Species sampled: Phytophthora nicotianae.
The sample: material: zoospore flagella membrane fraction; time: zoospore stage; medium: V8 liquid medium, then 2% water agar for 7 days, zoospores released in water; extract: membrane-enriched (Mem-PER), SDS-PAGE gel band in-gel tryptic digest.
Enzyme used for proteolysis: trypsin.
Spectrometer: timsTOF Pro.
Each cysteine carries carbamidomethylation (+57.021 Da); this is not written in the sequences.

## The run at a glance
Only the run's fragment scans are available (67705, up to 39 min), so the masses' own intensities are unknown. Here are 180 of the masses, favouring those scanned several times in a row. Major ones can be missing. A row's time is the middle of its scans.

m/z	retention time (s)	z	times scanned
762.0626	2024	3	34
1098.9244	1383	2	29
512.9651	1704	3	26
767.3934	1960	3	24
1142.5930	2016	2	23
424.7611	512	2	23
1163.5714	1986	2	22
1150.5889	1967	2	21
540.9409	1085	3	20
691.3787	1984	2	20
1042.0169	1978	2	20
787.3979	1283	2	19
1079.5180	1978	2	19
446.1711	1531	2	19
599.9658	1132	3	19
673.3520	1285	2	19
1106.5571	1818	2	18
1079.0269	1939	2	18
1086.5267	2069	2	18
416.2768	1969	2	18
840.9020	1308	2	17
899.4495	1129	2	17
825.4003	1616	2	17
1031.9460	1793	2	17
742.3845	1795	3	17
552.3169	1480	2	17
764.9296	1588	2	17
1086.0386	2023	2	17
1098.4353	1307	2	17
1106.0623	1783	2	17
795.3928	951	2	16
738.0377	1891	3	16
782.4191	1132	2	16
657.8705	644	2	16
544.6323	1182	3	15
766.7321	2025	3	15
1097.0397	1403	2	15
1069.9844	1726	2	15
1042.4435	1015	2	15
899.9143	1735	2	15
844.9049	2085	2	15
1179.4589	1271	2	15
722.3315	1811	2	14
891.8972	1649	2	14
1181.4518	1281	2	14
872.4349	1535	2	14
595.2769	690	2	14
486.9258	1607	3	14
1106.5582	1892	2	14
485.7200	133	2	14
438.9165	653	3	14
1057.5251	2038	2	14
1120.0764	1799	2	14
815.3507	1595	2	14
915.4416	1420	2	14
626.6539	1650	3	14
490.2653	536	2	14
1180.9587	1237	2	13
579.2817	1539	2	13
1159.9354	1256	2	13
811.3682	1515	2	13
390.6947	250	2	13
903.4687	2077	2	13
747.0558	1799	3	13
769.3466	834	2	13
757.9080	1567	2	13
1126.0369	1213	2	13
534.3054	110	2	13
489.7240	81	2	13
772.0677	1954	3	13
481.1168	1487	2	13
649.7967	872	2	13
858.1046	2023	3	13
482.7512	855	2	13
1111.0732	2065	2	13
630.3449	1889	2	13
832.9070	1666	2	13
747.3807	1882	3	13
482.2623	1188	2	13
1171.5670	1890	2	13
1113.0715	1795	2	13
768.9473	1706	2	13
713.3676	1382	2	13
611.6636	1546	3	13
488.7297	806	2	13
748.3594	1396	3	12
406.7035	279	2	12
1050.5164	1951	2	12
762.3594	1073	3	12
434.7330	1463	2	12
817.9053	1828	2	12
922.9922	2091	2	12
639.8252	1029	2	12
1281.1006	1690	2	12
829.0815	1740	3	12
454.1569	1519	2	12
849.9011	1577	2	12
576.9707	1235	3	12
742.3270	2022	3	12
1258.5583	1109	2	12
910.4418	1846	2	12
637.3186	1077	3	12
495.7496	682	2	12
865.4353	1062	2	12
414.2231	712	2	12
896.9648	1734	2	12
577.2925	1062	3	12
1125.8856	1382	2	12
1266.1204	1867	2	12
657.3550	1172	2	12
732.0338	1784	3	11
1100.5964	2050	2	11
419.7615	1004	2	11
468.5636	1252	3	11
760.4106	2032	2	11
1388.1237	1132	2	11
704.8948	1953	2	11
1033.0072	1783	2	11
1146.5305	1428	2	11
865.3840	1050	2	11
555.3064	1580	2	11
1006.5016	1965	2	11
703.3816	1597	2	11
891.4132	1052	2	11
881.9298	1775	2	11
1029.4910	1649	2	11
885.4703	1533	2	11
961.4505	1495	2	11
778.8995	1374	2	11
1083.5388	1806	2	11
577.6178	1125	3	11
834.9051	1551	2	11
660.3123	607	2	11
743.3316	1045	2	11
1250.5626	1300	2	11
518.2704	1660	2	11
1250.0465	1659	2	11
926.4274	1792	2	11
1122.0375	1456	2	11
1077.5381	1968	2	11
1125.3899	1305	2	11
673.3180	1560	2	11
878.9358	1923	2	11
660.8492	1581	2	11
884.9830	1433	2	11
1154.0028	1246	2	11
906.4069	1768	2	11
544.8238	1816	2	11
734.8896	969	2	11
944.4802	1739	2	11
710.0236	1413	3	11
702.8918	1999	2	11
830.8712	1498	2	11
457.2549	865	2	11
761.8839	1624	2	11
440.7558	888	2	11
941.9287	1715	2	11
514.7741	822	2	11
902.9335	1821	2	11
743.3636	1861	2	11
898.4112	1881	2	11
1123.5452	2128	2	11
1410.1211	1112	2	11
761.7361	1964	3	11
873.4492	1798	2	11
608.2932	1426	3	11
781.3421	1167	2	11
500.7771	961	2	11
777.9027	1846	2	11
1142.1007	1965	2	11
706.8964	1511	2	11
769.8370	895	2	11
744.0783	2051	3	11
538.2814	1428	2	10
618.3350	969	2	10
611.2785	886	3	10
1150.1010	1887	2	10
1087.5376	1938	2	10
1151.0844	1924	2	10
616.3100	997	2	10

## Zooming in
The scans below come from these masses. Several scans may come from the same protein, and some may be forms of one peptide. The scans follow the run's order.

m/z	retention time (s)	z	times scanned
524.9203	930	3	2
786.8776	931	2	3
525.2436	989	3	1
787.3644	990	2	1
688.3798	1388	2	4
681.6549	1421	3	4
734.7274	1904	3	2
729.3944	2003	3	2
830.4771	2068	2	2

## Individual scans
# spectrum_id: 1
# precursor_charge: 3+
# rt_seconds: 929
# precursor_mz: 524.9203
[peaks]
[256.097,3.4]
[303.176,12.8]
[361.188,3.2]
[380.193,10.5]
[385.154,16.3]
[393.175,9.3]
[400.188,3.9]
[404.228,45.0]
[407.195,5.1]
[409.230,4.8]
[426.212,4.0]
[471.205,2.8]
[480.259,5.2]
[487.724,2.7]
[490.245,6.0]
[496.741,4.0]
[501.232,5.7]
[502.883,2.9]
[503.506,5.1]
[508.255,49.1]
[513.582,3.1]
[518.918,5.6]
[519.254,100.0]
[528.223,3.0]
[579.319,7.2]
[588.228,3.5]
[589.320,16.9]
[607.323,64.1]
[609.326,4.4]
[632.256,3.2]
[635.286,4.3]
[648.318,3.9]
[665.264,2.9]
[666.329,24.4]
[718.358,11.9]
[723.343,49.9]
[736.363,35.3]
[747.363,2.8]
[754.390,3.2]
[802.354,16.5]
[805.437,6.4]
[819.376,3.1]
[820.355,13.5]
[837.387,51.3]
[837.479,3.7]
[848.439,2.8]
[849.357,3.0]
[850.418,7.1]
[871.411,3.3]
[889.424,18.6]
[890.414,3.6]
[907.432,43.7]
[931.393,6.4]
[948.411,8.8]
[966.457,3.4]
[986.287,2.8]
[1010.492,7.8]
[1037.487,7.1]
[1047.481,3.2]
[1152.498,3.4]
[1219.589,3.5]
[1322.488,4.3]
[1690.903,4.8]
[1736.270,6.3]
Putative peptide: EHLQVENGFDTGAR
Estimated confidence: high, 99%
Fragment ions: [(303.176, "y3"), (380.193, "b3"), (404.228, "y4"), (480.259, "a4"), (490.245, "b4-H2O"), (508.255, "b4"), (518.918, "precursor-H2O+++"), (519.254, "y5"), (589.320, "b5-H2O"), (607.323, "b5"), (648.318, "y6-H2O"), (666.329, "y6"), (718.358, "b6-H2O"), (723.343, "y7"), (736.363, "b6"), (819.376, "y8-H2O"), (820.355, "y8-NH3"), (837.387, "y8"), (850.418, "b7"), (889.424, "b8-H2O"), (890.414, "b8-NH3"), (907.432, "b8"), (948.411, "y9-H2O"), (1037.487, "b9-NH3"), (1047.481, "y10-H2O"), (1152.498, "b10-NH3")]

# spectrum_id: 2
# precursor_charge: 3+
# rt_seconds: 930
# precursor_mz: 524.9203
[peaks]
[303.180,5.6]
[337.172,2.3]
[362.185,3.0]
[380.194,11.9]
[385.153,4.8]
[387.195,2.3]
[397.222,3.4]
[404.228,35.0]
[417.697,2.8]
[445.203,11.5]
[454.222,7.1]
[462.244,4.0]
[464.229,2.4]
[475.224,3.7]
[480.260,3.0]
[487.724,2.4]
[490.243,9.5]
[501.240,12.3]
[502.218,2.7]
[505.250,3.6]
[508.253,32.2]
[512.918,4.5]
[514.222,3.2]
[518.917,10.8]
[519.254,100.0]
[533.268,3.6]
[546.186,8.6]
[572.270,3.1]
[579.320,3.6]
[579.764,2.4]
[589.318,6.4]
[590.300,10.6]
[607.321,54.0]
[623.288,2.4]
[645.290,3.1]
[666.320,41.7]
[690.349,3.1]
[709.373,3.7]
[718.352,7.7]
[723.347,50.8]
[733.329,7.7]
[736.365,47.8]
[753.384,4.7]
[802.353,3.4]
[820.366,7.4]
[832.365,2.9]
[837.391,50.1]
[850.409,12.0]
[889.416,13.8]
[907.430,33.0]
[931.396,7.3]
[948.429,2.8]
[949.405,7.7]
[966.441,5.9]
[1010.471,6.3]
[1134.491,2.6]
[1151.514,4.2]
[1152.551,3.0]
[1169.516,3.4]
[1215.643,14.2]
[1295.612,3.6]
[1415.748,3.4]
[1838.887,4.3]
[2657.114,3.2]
The same precursor as scan 1 and at about the same time. Recurring here: that scan's b7, b8, y3, y4, y5, y6, y7 and y8.
Putative peptide: EHLQVENGFDTGAR
Estimated confidence: high, 99%
Fragment ions: [(303.180, "y3"), (362.185, "b3-H2O"), (380.194, "b3"), (387.195, "y4-NH3"), (404.228, "y4"), (454.222, "b8++"), (480.260, "a4"), (490.243, "b4-H2O"), (501.240, "y5-H2O"), (502.218, "y5-NH3"), (508.253, "b4"), (518.917, "precursor-H2O+++"), (519.254, "y5"), (589.318, "b5-H2O"), (590.300, "b5-NH3"), (607.321, "b5"), (666.320, "y6"), (718.352, "b6-H2O"), (723.347, "y7"), (736.365, "b6"), (820.366, "y8-NH3"), (837.391, "y8"), (850.409, "b7"), (889.416, "b8-H2O"), (907.430, "b8"), (948.429, "y9-H2O"), (949.405, "y9-NH3"), (966.441, "y9"), (1151.514, "b10-H2O"), (1169.516, "b10")]

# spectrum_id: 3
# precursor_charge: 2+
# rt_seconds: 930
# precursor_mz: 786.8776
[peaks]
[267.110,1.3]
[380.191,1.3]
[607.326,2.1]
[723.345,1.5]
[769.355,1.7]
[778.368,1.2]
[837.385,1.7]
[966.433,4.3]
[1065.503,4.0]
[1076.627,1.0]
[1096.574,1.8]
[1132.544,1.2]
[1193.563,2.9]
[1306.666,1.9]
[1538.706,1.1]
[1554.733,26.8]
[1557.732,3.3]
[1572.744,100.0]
The same neutral mass as scan 1, in a different charge state and at about the same time. Shared peaks include scan 1's b3, b5, y7 and y8.
Putative peptide: EHLQVENGFDTGAR
Estimated confidence: fairly high, 90%
Fragment ions: [(267.110, "b2"), (380.191, "b3"), (607.326, "b5"), (723.345, "y7"), (778.368, "precursor-NH3++"), (837.385, "y8"), (966.433, "y9"), (1065.503, "y10"), (1193.563, "y11"), (1572.744, "precursor")]

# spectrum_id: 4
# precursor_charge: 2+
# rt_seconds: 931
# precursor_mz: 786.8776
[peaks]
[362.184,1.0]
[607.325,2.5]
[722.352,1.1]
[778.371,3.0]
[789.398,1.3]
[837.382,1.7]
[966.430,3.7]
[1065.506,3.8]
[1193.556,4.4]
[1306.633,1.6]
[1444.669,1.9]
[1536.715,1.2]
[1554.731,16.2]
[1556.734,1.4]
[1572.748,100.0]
The same precursor as scan 3 and at about the same time. Shared peaks include scan 3's b5, y8, y9, y10 and y11.
Putative peptide: EHLQVENGFDTGAR
Estimated confidence: fairly high, 90%
Fragment ions: [(362.184, "b3-H2O"), (607.325, "b5"), (722.352, "y13++"), (778.371, "precursor-NH3++"), (837.382, "y8"), (966.430, "y9"), (1065.506, "y10"), (1193.556, "y11"), (1306.633, "y12"), (1572.748, "precursor")]

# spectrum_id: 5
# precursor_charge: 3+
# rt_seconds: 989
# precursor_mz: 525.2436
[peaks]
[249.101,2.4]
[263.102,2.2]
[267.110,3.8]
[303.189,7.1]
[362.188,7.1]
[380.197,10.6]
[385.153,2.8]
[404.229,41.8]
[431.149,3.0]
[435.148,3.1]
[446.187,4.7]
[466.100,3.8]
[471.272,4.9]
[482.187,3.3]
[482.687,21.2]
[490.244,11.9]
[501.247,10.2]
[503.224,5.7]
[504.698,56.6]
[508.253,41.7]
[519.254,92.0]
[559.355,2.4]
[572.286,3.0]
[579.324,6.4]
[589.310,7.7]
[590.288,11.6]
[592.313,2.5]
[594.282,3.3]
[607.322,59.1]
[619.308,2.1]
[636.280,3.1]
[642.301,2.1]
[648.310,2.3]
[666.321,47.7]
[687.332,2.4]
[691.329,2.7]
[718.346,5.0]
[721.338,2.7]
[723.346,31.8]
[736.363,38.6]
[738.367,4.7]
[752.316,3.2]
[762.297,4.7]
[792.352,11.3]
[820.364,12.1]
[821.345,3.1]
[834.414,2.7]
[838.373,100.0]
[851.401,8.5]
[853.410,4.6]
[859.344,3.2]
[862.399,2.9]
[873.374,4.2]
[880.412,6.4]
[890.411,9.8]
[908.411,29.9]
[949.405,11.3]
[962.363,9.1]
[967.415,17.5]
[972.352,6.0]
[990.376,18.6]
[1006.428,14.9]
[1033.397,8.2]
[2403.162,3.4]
Compared with scan 3, this peptide measures about 0.97 Da heavier. Recurring here: that scan's b2, b3, b5 and y7. Moved by the same mass: that scan's y8 to 838.373, y9 to 967.415.
Putative peptide: EHLQVEN(deam)GFDTGAR
Estimated confidence: high, 99%
Fragment ions: [(249.101, "b2-H2O"), (263.102, "internal FD"), (267.110, "b2"), (362.188, "b3-H2O"), (380.197, "b3"), (404.229, "y4"), (490.244, "b4-H2O"), (501.247, "y5-H2O"), (508.253, "b4"), (519.254, "y5"), (579.324, "a5"), (589.310, "b5-H2O"), (590.288, "b5-NH3"), (607.322, "b5"), (636.280, "b11++"), (648.310, "y6-H2O"), (666.321, "y6"), (718.346, "b6-H2O"), (723.346, "y7"), (736.363, "b6"), (820.364, "y8-H2O"), (821.345, "y8-NH3"), (838.373, "y8"), (851.401, "b7"), (890.411, "b8-H2O"), (908.411, "b8"), (949.405, "y9-H2O"), (967.415, "y9")]

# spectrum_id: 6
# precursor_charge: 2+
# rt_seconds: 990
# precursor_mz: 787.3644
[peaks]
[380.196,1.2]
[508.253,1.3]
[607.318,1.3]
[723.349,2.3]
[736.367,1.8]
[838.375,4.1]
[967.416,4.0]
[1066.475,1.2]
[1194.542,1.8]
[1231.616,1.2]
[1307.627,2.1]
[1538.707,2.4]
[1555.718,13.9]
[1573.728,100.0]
The same neutral mass as scan 5, at another charge and at about the same time. Shared peaks include that scan's b3, b4, b5, b6, y7, y8 and y9.
Putative peptide: EHLQVEN(deam)GFDTGAR
Estimated confidence: fairly high, 90%
Fragment ions: [(380.196, "b3"), (508.253, "b4"), (607.318, "b5"), (723.349, "y7"), (736.367, "b6"), (838.375, "y8"), (967.416, "y9"), (1066.475, "y10"), (1194.542, "y11"), (1307.627, "y12"), (1573.728, "precursor")]

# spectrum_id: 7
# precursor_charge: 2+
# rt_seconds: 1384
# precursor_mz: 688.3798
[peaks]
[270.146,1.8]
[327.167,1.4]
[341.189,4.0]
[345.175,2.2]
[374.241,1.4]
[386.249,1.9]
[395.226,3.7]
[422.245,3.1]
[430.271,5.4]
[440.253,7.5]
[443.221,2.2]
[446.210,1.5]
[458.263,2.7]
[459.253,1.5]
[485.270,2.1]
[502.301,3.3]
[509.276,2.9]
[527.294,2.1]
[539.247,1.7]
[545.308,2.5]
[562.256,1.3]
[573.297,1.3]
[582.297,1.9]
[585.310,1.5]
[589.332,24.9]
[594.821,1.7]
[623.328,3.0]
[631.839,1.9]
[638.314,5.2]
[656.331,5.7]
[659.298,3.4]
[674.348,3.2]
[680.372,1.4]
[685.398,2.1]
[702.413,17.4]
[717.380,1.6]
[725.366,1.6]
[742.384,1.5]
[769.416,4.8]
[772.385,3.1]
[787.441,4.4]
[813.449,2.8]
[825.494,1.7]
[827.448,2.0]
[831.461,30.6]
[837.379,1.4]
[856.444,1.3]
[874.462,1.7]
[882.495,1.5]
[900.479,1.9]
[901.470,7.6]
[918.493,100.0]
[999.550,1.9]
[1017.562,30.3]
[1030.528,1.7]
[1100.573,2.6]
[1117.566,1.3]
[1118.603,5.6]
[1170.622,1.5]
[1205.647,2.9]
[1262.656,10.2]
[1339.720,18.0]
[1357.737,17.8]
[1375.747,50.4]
Putative peptide: LGSTVSEISQNLK
Estimated confidence: high, 99%
Fragment ions: [(374.241, "y3"), (430.271, "a5"), (440.253, "b5-H2O"), (458.263, "b5"), (485.270, "y4-NH3"), (502.301, "y4"), (509.276, "y9++"), (589.332, "y5"), (623.328, "y12-NH3++"), (631.839, "y12++"), (656.331, "b7-H2O"), (674.348, "b7"), (685.398, "y6-NH3"), (702.413, "y6"), (769.416, "b8-H2O"), (813.449, "y7-H2O"), (831.461, "y7"), (856.444, "b9-H2O"), (874.462, "b9"), (900.479, "y8-H2O"), (901.470, "y8-NH3"), (918.493, "y8"), (999.550, "y9-H2O"), (1017.562, "y9"), (1118.603, "y10"), (1205.647, "y11"), (1262.656, "y12"), (1375.747, "precursor")]

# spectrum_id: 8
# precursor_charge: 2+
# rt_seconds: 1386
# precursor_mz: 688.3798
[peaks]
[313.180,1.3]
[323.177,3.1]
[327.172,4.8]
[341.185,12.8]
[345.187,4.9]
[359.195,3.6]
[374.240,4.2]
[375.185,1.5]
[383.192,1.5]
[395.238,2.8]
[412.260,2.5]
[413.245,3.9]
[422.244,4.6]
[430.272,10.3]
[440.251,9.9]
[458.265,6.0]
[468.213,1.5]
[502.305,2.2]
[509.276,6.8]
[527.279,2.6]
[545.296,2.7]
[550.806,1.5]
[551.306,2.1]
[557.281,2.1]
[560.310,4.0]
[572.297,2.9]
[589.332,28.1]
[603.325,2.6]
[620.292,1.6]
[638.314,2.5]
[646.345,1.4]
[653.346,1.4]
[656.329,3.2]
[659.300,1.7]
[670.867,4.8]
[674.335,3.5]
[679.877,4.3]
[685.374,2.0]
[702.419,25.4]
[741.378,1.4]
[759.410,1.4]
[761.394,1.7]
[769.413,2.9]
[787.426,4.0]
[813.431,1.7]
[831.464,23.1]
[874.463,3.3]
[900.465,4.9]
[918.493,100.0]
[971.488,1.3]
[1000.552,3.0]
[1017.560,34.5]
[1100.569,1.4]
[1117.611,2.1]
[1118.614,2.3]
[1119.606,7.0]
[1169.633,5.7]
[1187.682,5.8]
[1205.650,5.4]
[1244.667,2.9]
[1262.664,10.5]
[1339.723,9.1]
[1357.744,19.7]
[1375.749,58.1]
Same precursor as scan 7 and at about the same time. The peaks in common include scan 7's y5, y6, y7, y8, y9, y10, y11 and y12.
Putative peptide: LGSTVSEISQNLK
Estimated confidence: high, 99%
Fragment ions: [(341.185, "b4-H2O"), (359.195, "b4"), (374.240, "y3"), (430.272, "a5"), (440.251, "b5-H2O"), (458.265, "b5"), (502.305, "y4"), (527.279, "b6-H2O"), (545.296, "b6"), (550.806, "y10-H2O++"), (551.306, "y10-NH3++"), (572.297, "y5-NH3"), (589.332, "y5"), (603.325, "y11++"), (646.345, "a7"), (656.329, "b7-H2O"), (674.335, "b7"), (679.877, "precursor-NH3++"), (702.419, "y6"), (769.413, "b8-H2O"), (787.426, "b8"), (831.464, "y7"), (874.463, "b9"), (918.493, "y8"), (1000.552, "y9-NH3"), (1017.560, "y9"), (1118.614, "y10"), (1205.650, "y11"), (1244.667, "y12-H2O"), (1262.664, "y12"), (1375.749, "precursor")]

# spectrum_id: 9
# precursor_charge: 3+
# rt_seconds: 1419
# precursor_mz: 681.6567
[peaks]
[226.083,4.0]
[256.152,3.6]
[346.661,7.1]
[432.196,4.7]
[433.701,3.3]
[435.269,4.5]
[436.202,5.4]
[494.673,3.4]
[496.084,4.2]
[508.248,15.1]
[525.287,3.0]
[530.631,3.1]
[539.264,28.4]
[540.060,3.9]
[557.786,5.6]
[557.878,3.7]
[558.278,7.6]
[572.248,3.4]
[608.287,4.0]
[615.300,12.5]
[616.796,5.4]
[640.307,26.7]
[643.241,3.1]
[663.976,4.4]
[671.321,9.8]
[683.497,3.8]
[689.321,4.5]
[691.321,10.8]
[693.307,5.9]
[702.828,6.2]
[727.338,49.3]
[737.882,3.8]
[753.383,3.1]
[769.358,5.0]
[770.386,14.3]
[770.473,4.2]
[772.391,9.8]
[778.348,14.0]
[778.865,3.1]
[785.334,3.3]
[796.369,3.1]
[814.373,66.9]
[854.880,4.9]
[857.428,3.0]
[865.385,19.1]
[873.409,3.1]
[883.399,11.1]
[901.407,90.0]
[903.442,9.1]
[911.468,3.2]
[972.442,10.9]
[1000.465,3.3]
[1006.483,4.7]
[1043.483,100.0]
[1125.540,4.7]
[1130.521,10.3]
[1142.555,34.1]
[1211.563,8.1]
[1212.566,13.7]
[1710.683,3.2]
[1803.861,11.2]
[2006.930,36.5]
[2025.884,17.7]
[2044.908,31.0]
Putative peptide: GYDVHVVSDAVSSSTSYNR
Estimated confidence: high, 99%
Fragment ions: [(539.264, "y4"), (572.248, "b5"), (615.300, "b12++"), (640.307, "y5"), (671.321, "b6"), (727.338, "y6"), (770.386, "b7"), (796.369, "b16++"), (814.373, "y7"), (857.428, "b8"), (883.399, "y8-H2O"), (901.407, "y8"), (972.442, "b9"), (1000.465, "y9"), (1043.483, "b10"), (1142.555, "b11"), (1211.563, "b12-H2O")]

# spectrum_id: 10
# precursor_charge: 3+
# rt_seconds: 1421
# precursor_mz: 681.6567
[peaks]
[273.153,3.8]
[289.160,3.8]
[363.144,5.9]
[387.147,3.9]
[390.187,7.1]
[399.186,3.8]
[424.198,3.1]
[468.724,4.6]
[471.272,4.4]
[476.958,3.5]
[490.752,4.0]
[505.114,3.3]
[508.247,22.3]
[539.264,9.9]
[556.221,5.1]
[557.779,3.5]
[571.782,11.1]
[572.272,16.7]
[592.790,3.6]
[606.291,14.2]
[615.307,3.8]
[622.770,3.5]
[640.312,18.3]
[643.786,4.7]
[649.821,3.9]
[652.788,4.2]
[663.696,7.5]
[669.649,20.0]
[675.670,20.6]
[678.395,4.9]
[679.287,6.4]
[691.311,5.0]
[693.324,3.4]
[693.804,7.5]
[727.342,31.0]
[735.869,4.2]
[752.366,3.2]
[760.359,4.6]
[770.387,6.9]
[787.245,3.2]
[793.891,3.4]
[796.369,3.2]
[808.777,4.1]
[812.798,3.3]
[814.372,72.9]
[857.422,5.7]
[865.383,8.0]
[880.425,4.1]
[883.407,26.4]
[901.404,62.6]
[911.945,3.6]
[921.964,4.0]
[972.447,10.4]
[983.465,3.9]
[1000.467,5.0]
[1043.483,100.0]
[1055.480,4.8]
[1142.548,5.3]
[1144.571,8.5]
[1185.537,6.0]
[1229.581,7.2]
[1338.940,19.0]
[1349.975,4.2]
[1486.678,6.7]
The same precursor as scan 9 and at about the same time. Shared peaks include scan 9's b11, b16++, y4, y5, y6, y7, y8 and y9.
Putative peptide: GYDVHVVSDAVSSSTSYNR
Estimated confidence: high, 99%
Fragment ions: [(289.160, "y2"), (539.264, "y4"), (571.782, "b11++"), (606.291, "b12-H2O++"), (640.312, "y5"), (693.324, "b14-H2O++"), (727.342, "y6"), (752.366, "b7-H2O"), (770.387, "b7"), (796.369, "b16++"), (814.372, "y7"), (857.422, "b8"), (883.407, "y8-H2O"), (901.404, "y8"), (911.945, "y17++"), (972.447, "b9"), (1000.467, "y9"), (1043.483, "b10"), (1142.548, "b11"), (1229.581, "b12"), (1486.678, "b15-H2O")]

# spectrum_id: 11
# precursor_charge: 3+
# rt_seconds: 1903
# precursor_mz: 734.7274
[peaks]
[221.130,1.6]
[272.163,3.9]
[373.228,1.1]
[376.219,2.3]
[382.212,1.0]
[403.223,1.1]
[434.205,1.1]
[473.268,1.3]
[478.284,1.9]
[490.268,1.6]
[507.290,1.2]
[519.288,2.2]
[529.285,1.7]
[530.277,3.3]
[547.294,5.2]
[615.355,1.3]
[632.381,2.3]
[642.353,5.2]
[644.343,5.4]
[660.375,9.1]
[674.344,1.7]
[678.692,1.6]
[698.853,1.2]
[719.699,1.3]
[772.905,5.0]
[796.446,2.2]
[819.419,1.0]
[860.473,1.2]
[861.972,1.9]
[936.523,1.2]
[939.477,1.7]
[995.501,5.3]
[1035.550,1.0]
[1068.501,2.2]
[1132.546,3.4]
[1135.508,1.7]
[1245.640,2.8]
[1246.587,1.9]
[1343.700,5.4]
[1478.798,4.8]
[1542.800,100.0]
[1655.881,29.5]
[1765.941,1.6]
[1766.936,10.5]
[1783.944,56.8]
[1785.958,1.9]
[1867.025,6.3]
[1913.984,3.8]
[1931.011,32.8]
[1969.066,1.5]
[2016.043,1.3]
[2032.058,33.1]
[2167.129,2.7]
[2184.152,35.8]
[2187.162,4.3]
Putative peptide: GLTFQLPTVIHGTNTM(ox)VSAAK
Estimated confidence: high, 99%
Fragment ions: [(272.163, "b3"), (376.219, "y4"), (490.268, "internal LTFQ"), (529.285, "b5-H2O"), (547.294, "b5"), (632.381, "a6"), (644.343, "y18+++"), (660.375, "b6"), (1132.546, "y11"), (1245.640, "y12"), (1478.798, "y15-CH4SO"), (1542.800, "y15"), (1655.881, "y16"), (1765.941, "y17-H2O"), (1783.944, "y17"), (1867.025, "y18-CH4SO"), (1913.984, "b18"), (1931.011, "y18"), (2032.058, "y19")]

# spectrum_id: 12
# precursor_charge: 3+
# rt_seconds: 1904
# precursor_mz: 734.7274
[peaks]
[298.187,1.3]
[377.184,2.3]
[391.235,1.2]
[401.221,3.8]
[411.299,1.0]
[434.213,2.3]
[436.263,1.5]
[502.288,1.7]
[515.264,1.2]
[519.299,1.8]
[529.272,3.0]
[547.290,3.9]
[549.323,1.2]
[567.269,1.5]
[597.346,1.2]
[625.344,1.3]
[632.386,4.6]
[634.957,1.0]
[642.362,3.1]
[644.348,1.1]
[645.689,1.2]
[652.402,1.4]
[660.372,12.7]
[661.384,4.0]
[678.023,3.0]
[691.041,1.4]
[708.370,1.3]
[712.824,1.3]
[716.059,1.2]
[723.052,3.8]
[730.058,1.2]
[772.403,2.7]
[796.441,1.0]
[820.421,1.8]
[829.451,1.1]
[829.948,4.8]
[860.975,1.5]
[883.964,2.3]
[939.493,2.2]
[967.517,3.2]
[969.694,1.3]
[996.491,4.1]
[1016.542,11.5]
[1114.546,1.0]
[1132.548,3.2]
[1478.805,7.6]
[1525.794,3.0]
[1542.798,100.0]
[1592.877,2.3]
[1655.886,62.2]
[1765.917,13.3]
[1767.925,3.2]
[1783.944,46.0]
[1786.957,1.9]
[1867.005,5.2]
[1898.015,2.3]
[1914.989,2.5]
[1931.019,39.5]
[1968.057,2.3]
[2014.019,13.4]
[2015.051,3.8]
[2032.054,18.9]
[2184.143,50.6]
Same precursor as scan 11 and at about the same time. The peaks in common include scan 11's b5, b6, y11, y15, y16, y17, y18 and y19.
Putative peptide: GLTFQLPTVIHGTNTM(ox)VSAAK
Estimated confidence: fairly high, 90%
Fragment ions: [(377.184, "internal TFQ"), (401.221, "b4-H2O"), (519.299, "a5"), (529.272, "b5-H2O"), (547.290, "b5"), (642.362, "b6-H2O"), (660.372, "b6"), (678.023, "y19+++"), (883.964, "y17-NH3++"), (1016.542, "y19++"), (1114.546, "y11-H2O"), (1132.548, "y11"), (1478.805, "y15-CH4SO"), (1525.794, "y15-NH3"), (1542.798, "y15"), (1655.886, "y16"), (1765.917, "y17-H2O"), (1783.944, "y17"), (1867.005, "y18-CH4SO"), (1931.019, "y18"), (1968.057, "y19-CH4SO"), (2015.051, "y19-NH3"), (2032.054, "y19")]

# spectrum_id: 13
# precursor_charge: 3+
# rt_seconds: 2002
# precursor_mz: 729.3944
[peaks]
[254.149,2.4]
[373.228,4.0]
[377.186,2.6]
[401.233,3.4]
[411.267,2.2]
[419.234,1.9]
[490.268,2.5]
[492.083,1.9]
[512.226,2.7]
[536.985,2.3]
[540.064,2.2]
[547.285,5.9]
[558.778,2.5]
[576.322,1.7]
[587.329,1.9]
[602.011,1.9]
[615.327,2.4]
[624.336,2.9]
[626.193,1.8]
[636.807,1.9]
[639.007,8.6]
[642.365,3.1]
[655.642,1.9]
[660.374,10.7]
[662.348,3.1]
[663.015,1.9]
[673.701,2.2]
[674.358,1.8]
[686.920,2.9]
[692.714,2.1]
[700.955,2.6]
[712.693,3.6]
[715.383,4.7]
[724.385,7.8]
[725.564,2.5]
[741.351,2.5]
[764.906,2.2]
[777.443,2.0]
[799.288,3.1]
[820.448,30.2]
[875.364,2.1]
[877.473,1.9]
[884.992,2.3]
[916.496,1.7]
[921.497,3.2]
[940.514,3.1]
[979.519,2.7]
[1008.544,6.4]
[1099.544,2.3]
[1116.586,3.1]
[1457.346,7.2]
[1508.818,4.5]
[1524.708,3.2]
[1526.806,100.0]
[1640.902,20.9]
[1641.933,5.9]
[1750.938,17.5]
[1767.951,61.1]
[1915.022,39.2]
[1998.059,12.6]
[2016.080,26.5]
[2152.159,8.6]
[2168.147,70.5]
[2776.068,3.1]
Compared with scan 11, this peptide measures about 16.00 Da lighter. Recurring here: that scan's b5 and b6. Shifted by that mass: that scan's y15 to 1526.806, y17 to 1767.951, y18 to 1915.022, y19 to 2016.080.
Putative peptide: GLTFQLPTVIHGTNTMVSAAK
Estimated confidence: fairly high, 90%
Fragment ions: [(254.149, "b3-H2O"), (377.186, "internal TFQ"), (419.234, "b4"), (490.268, "internal LTFQ"), (547.285, "b5"), (558.778, "y11++"), (615.327, "y12++"), (624.336, "b12-NH3++"), (642.365, "b6-H2O"), (660.374, "b6"), (715.383, "y14++"), (820.448, "y16++"), (940.514, "b9-NH3"), (1008.544, "y19++"), (1099.544, "y11-NH3"), (1508.818, "y15-H2O"), (1526.806, "y15"), (1750.938, "y17-NH3"), (1767.951, "y17"), (1915.022, "y18"), (1998.059, "y19-H2O"), (2016.080, "y19")]

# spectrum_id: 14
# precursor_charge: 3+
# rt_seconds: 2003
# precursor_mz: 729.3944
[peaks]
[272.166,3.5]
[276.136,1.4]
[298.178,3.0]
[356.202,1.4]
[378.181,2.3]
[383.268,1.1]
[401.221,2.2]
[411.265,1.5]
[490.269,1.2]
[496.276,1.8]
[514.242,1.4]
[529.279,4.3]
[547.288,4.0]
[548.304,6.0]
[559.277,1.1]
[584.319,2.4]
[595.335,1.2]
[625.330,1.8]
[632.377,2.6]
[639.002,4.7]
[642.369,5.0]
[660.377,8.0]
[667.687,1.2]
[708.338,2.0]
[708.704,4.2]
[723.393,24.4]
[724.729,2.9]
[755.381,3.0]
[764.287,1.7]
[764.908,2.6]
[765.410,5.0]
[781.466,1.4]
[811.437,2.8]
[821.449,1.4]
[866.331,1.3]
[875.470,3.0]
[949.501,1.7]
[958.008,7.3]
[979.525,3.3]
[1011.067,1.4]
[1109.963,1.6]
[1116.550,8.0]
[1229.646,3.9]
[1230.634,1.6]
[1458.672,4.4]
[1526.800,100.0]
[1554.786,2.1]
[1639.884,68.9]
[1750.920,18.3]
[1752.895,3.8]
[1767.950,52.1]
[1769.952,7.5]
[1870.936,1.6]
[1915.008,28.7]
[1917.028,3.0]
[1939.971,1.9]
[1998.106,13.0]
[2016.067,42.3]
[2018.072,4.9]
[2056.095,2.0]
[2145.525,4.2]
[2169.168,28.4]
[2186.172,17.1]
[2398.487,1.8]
Same precursor as scan 13 and at about the same time. Shared peaks include scan 13's b5, b6, y15, y17, y18 and y19.
Putative peptide: GLTFQLPTVIHGTNTMVSAAK
Estimated confidence: fairly high, 90%
Fragment ions: [(276.136, "internal FQ"), (298.178, "internal PTV"), (401.221, "b4-H2O"), (490.269, "internal LTFQ"), (529.279, "b5-H2O"), (547.288, "b5"), (595.335, "b11-H2O++"), (632.377, "a6"), (642.369, "b6-H2O"), (660.377, "b6"), (723.393, "precursor-H2O+++"), (755.381, "y15-NH3++"), (811.437, "y16-H2O++"), (875.470, "y17-H2O++"), (949.501, "b18++"), (958.008, "y18++"), (1116.550, "y11"), (1229.646, "y12"), (1526.800, "y15"), (1639.884, "y16"), (1750.920, "y17-NH3"), (1767.950, "y17"), (1915.008, "y18"), (2016.067, "y19"), (2186.172, "precursor")]

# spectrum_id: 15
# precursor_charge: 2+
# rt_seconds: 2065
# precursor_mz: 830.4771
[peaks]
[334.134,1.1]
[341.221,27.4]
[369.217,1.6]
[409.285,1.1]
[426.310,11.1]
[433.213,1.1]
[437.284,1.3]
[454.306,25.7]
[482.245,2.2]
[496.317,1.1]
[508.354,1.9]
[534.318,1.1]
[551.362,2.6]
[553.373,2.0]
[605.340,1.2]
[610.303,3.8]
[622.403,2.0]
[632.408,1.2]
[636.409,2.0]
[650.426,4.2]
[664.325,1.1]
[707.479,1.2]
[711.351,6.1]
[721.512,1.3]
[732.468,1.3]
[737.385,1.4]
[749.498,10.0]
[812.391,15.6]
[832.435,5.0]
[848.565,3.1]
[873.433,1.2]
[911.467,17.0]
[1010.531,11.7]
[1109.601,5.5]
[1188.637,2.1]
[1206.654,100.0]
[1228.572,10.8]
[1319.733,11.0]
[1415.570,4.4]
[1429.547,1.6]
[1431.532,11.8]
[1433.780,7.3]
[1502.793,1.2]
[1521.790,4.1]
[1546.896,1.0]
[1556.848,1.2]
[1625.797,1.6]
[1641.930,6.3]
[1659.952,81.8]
Putative peptide: LLNLPVVVTTQYGSR
Estimated confidence: high, 99%
Fragment ions: [(341.221, "b3"), (409.285, "internal LPVV"), (426.310, "a4"), (437.284, "b4-NH3"), (454.306, "b4"), (482.245, "y4"), (496.317, "internal PVVVT"), (551.362, "b5"), (610.303, "y5"), (632.408, "b6-H2O"), (650.426, "b6"), (711.351, "y6"), (732.468, "b7-NH3"), (749.498, "b7"), (812.391, "y7"), (848.565, "b8"), (911.467, "y8"), (1010.531, "y9"), (1109.601, "y10"), (1188.637, "y11-H2O"), (1206.654, "y11"), (1319.733, "y12"), (1433.780, "y13"), (1546.896, "y14"), (1659.952, "precursor")]

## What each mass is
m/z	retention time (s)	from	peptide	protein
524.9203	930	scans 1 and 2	EHLQVENGFDTGAR	Isochorismatase domain-containing protein 2 (W2H6G6)
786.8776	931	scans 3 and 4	EHLQVENGFDTGAR	Isochorismatase domain-containing protein 2 (W2H6G6)
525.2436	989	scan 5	EHLQVEN(deam)GFDTGAR	Isochorismatase domain-containing protein 2 (W2H6G6)
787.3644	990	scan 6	EHLQVEN(deam)GFDTGAR	Isochorismatase domain-containing protein 2 (W2H6G6)
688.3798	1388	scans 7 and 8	LGSTVSEISQNLK	Isochorismatase domain-containing protein 2 (W2H6G6)
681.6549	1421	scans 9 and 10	GYDVHVVSDAVSSSTSYNR	Isochorismatase domain-containing protein 2 (W2H6G6)
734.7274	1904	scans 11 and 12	GLTFQLPTVIHGTNTM(ox)VSAAK	Isochorismatase domain-containing protein 2 (W2H6G6)
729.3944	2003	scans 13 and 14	GLTFQLPTVIHGTNTMVSAAK	Isochorismatase domain-containing protein 2 (W2H6G6)
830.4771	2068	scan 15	LLNLPVVVTTQYGSR	Isochorismatase domain-containing protein 2 (W2H6G6)

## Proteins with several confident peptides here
- Scans 1, 2, 3, 4, 5, 6, 7, 8, 9, 10, 11, 12, 13, 14 and 15: 5 peptides of Isochorismatase domain-containing protein 2 (AM587_10016000, W2H6G6). These scans cover residues 31-79, 135-153 and 195-208 of its 209 residues.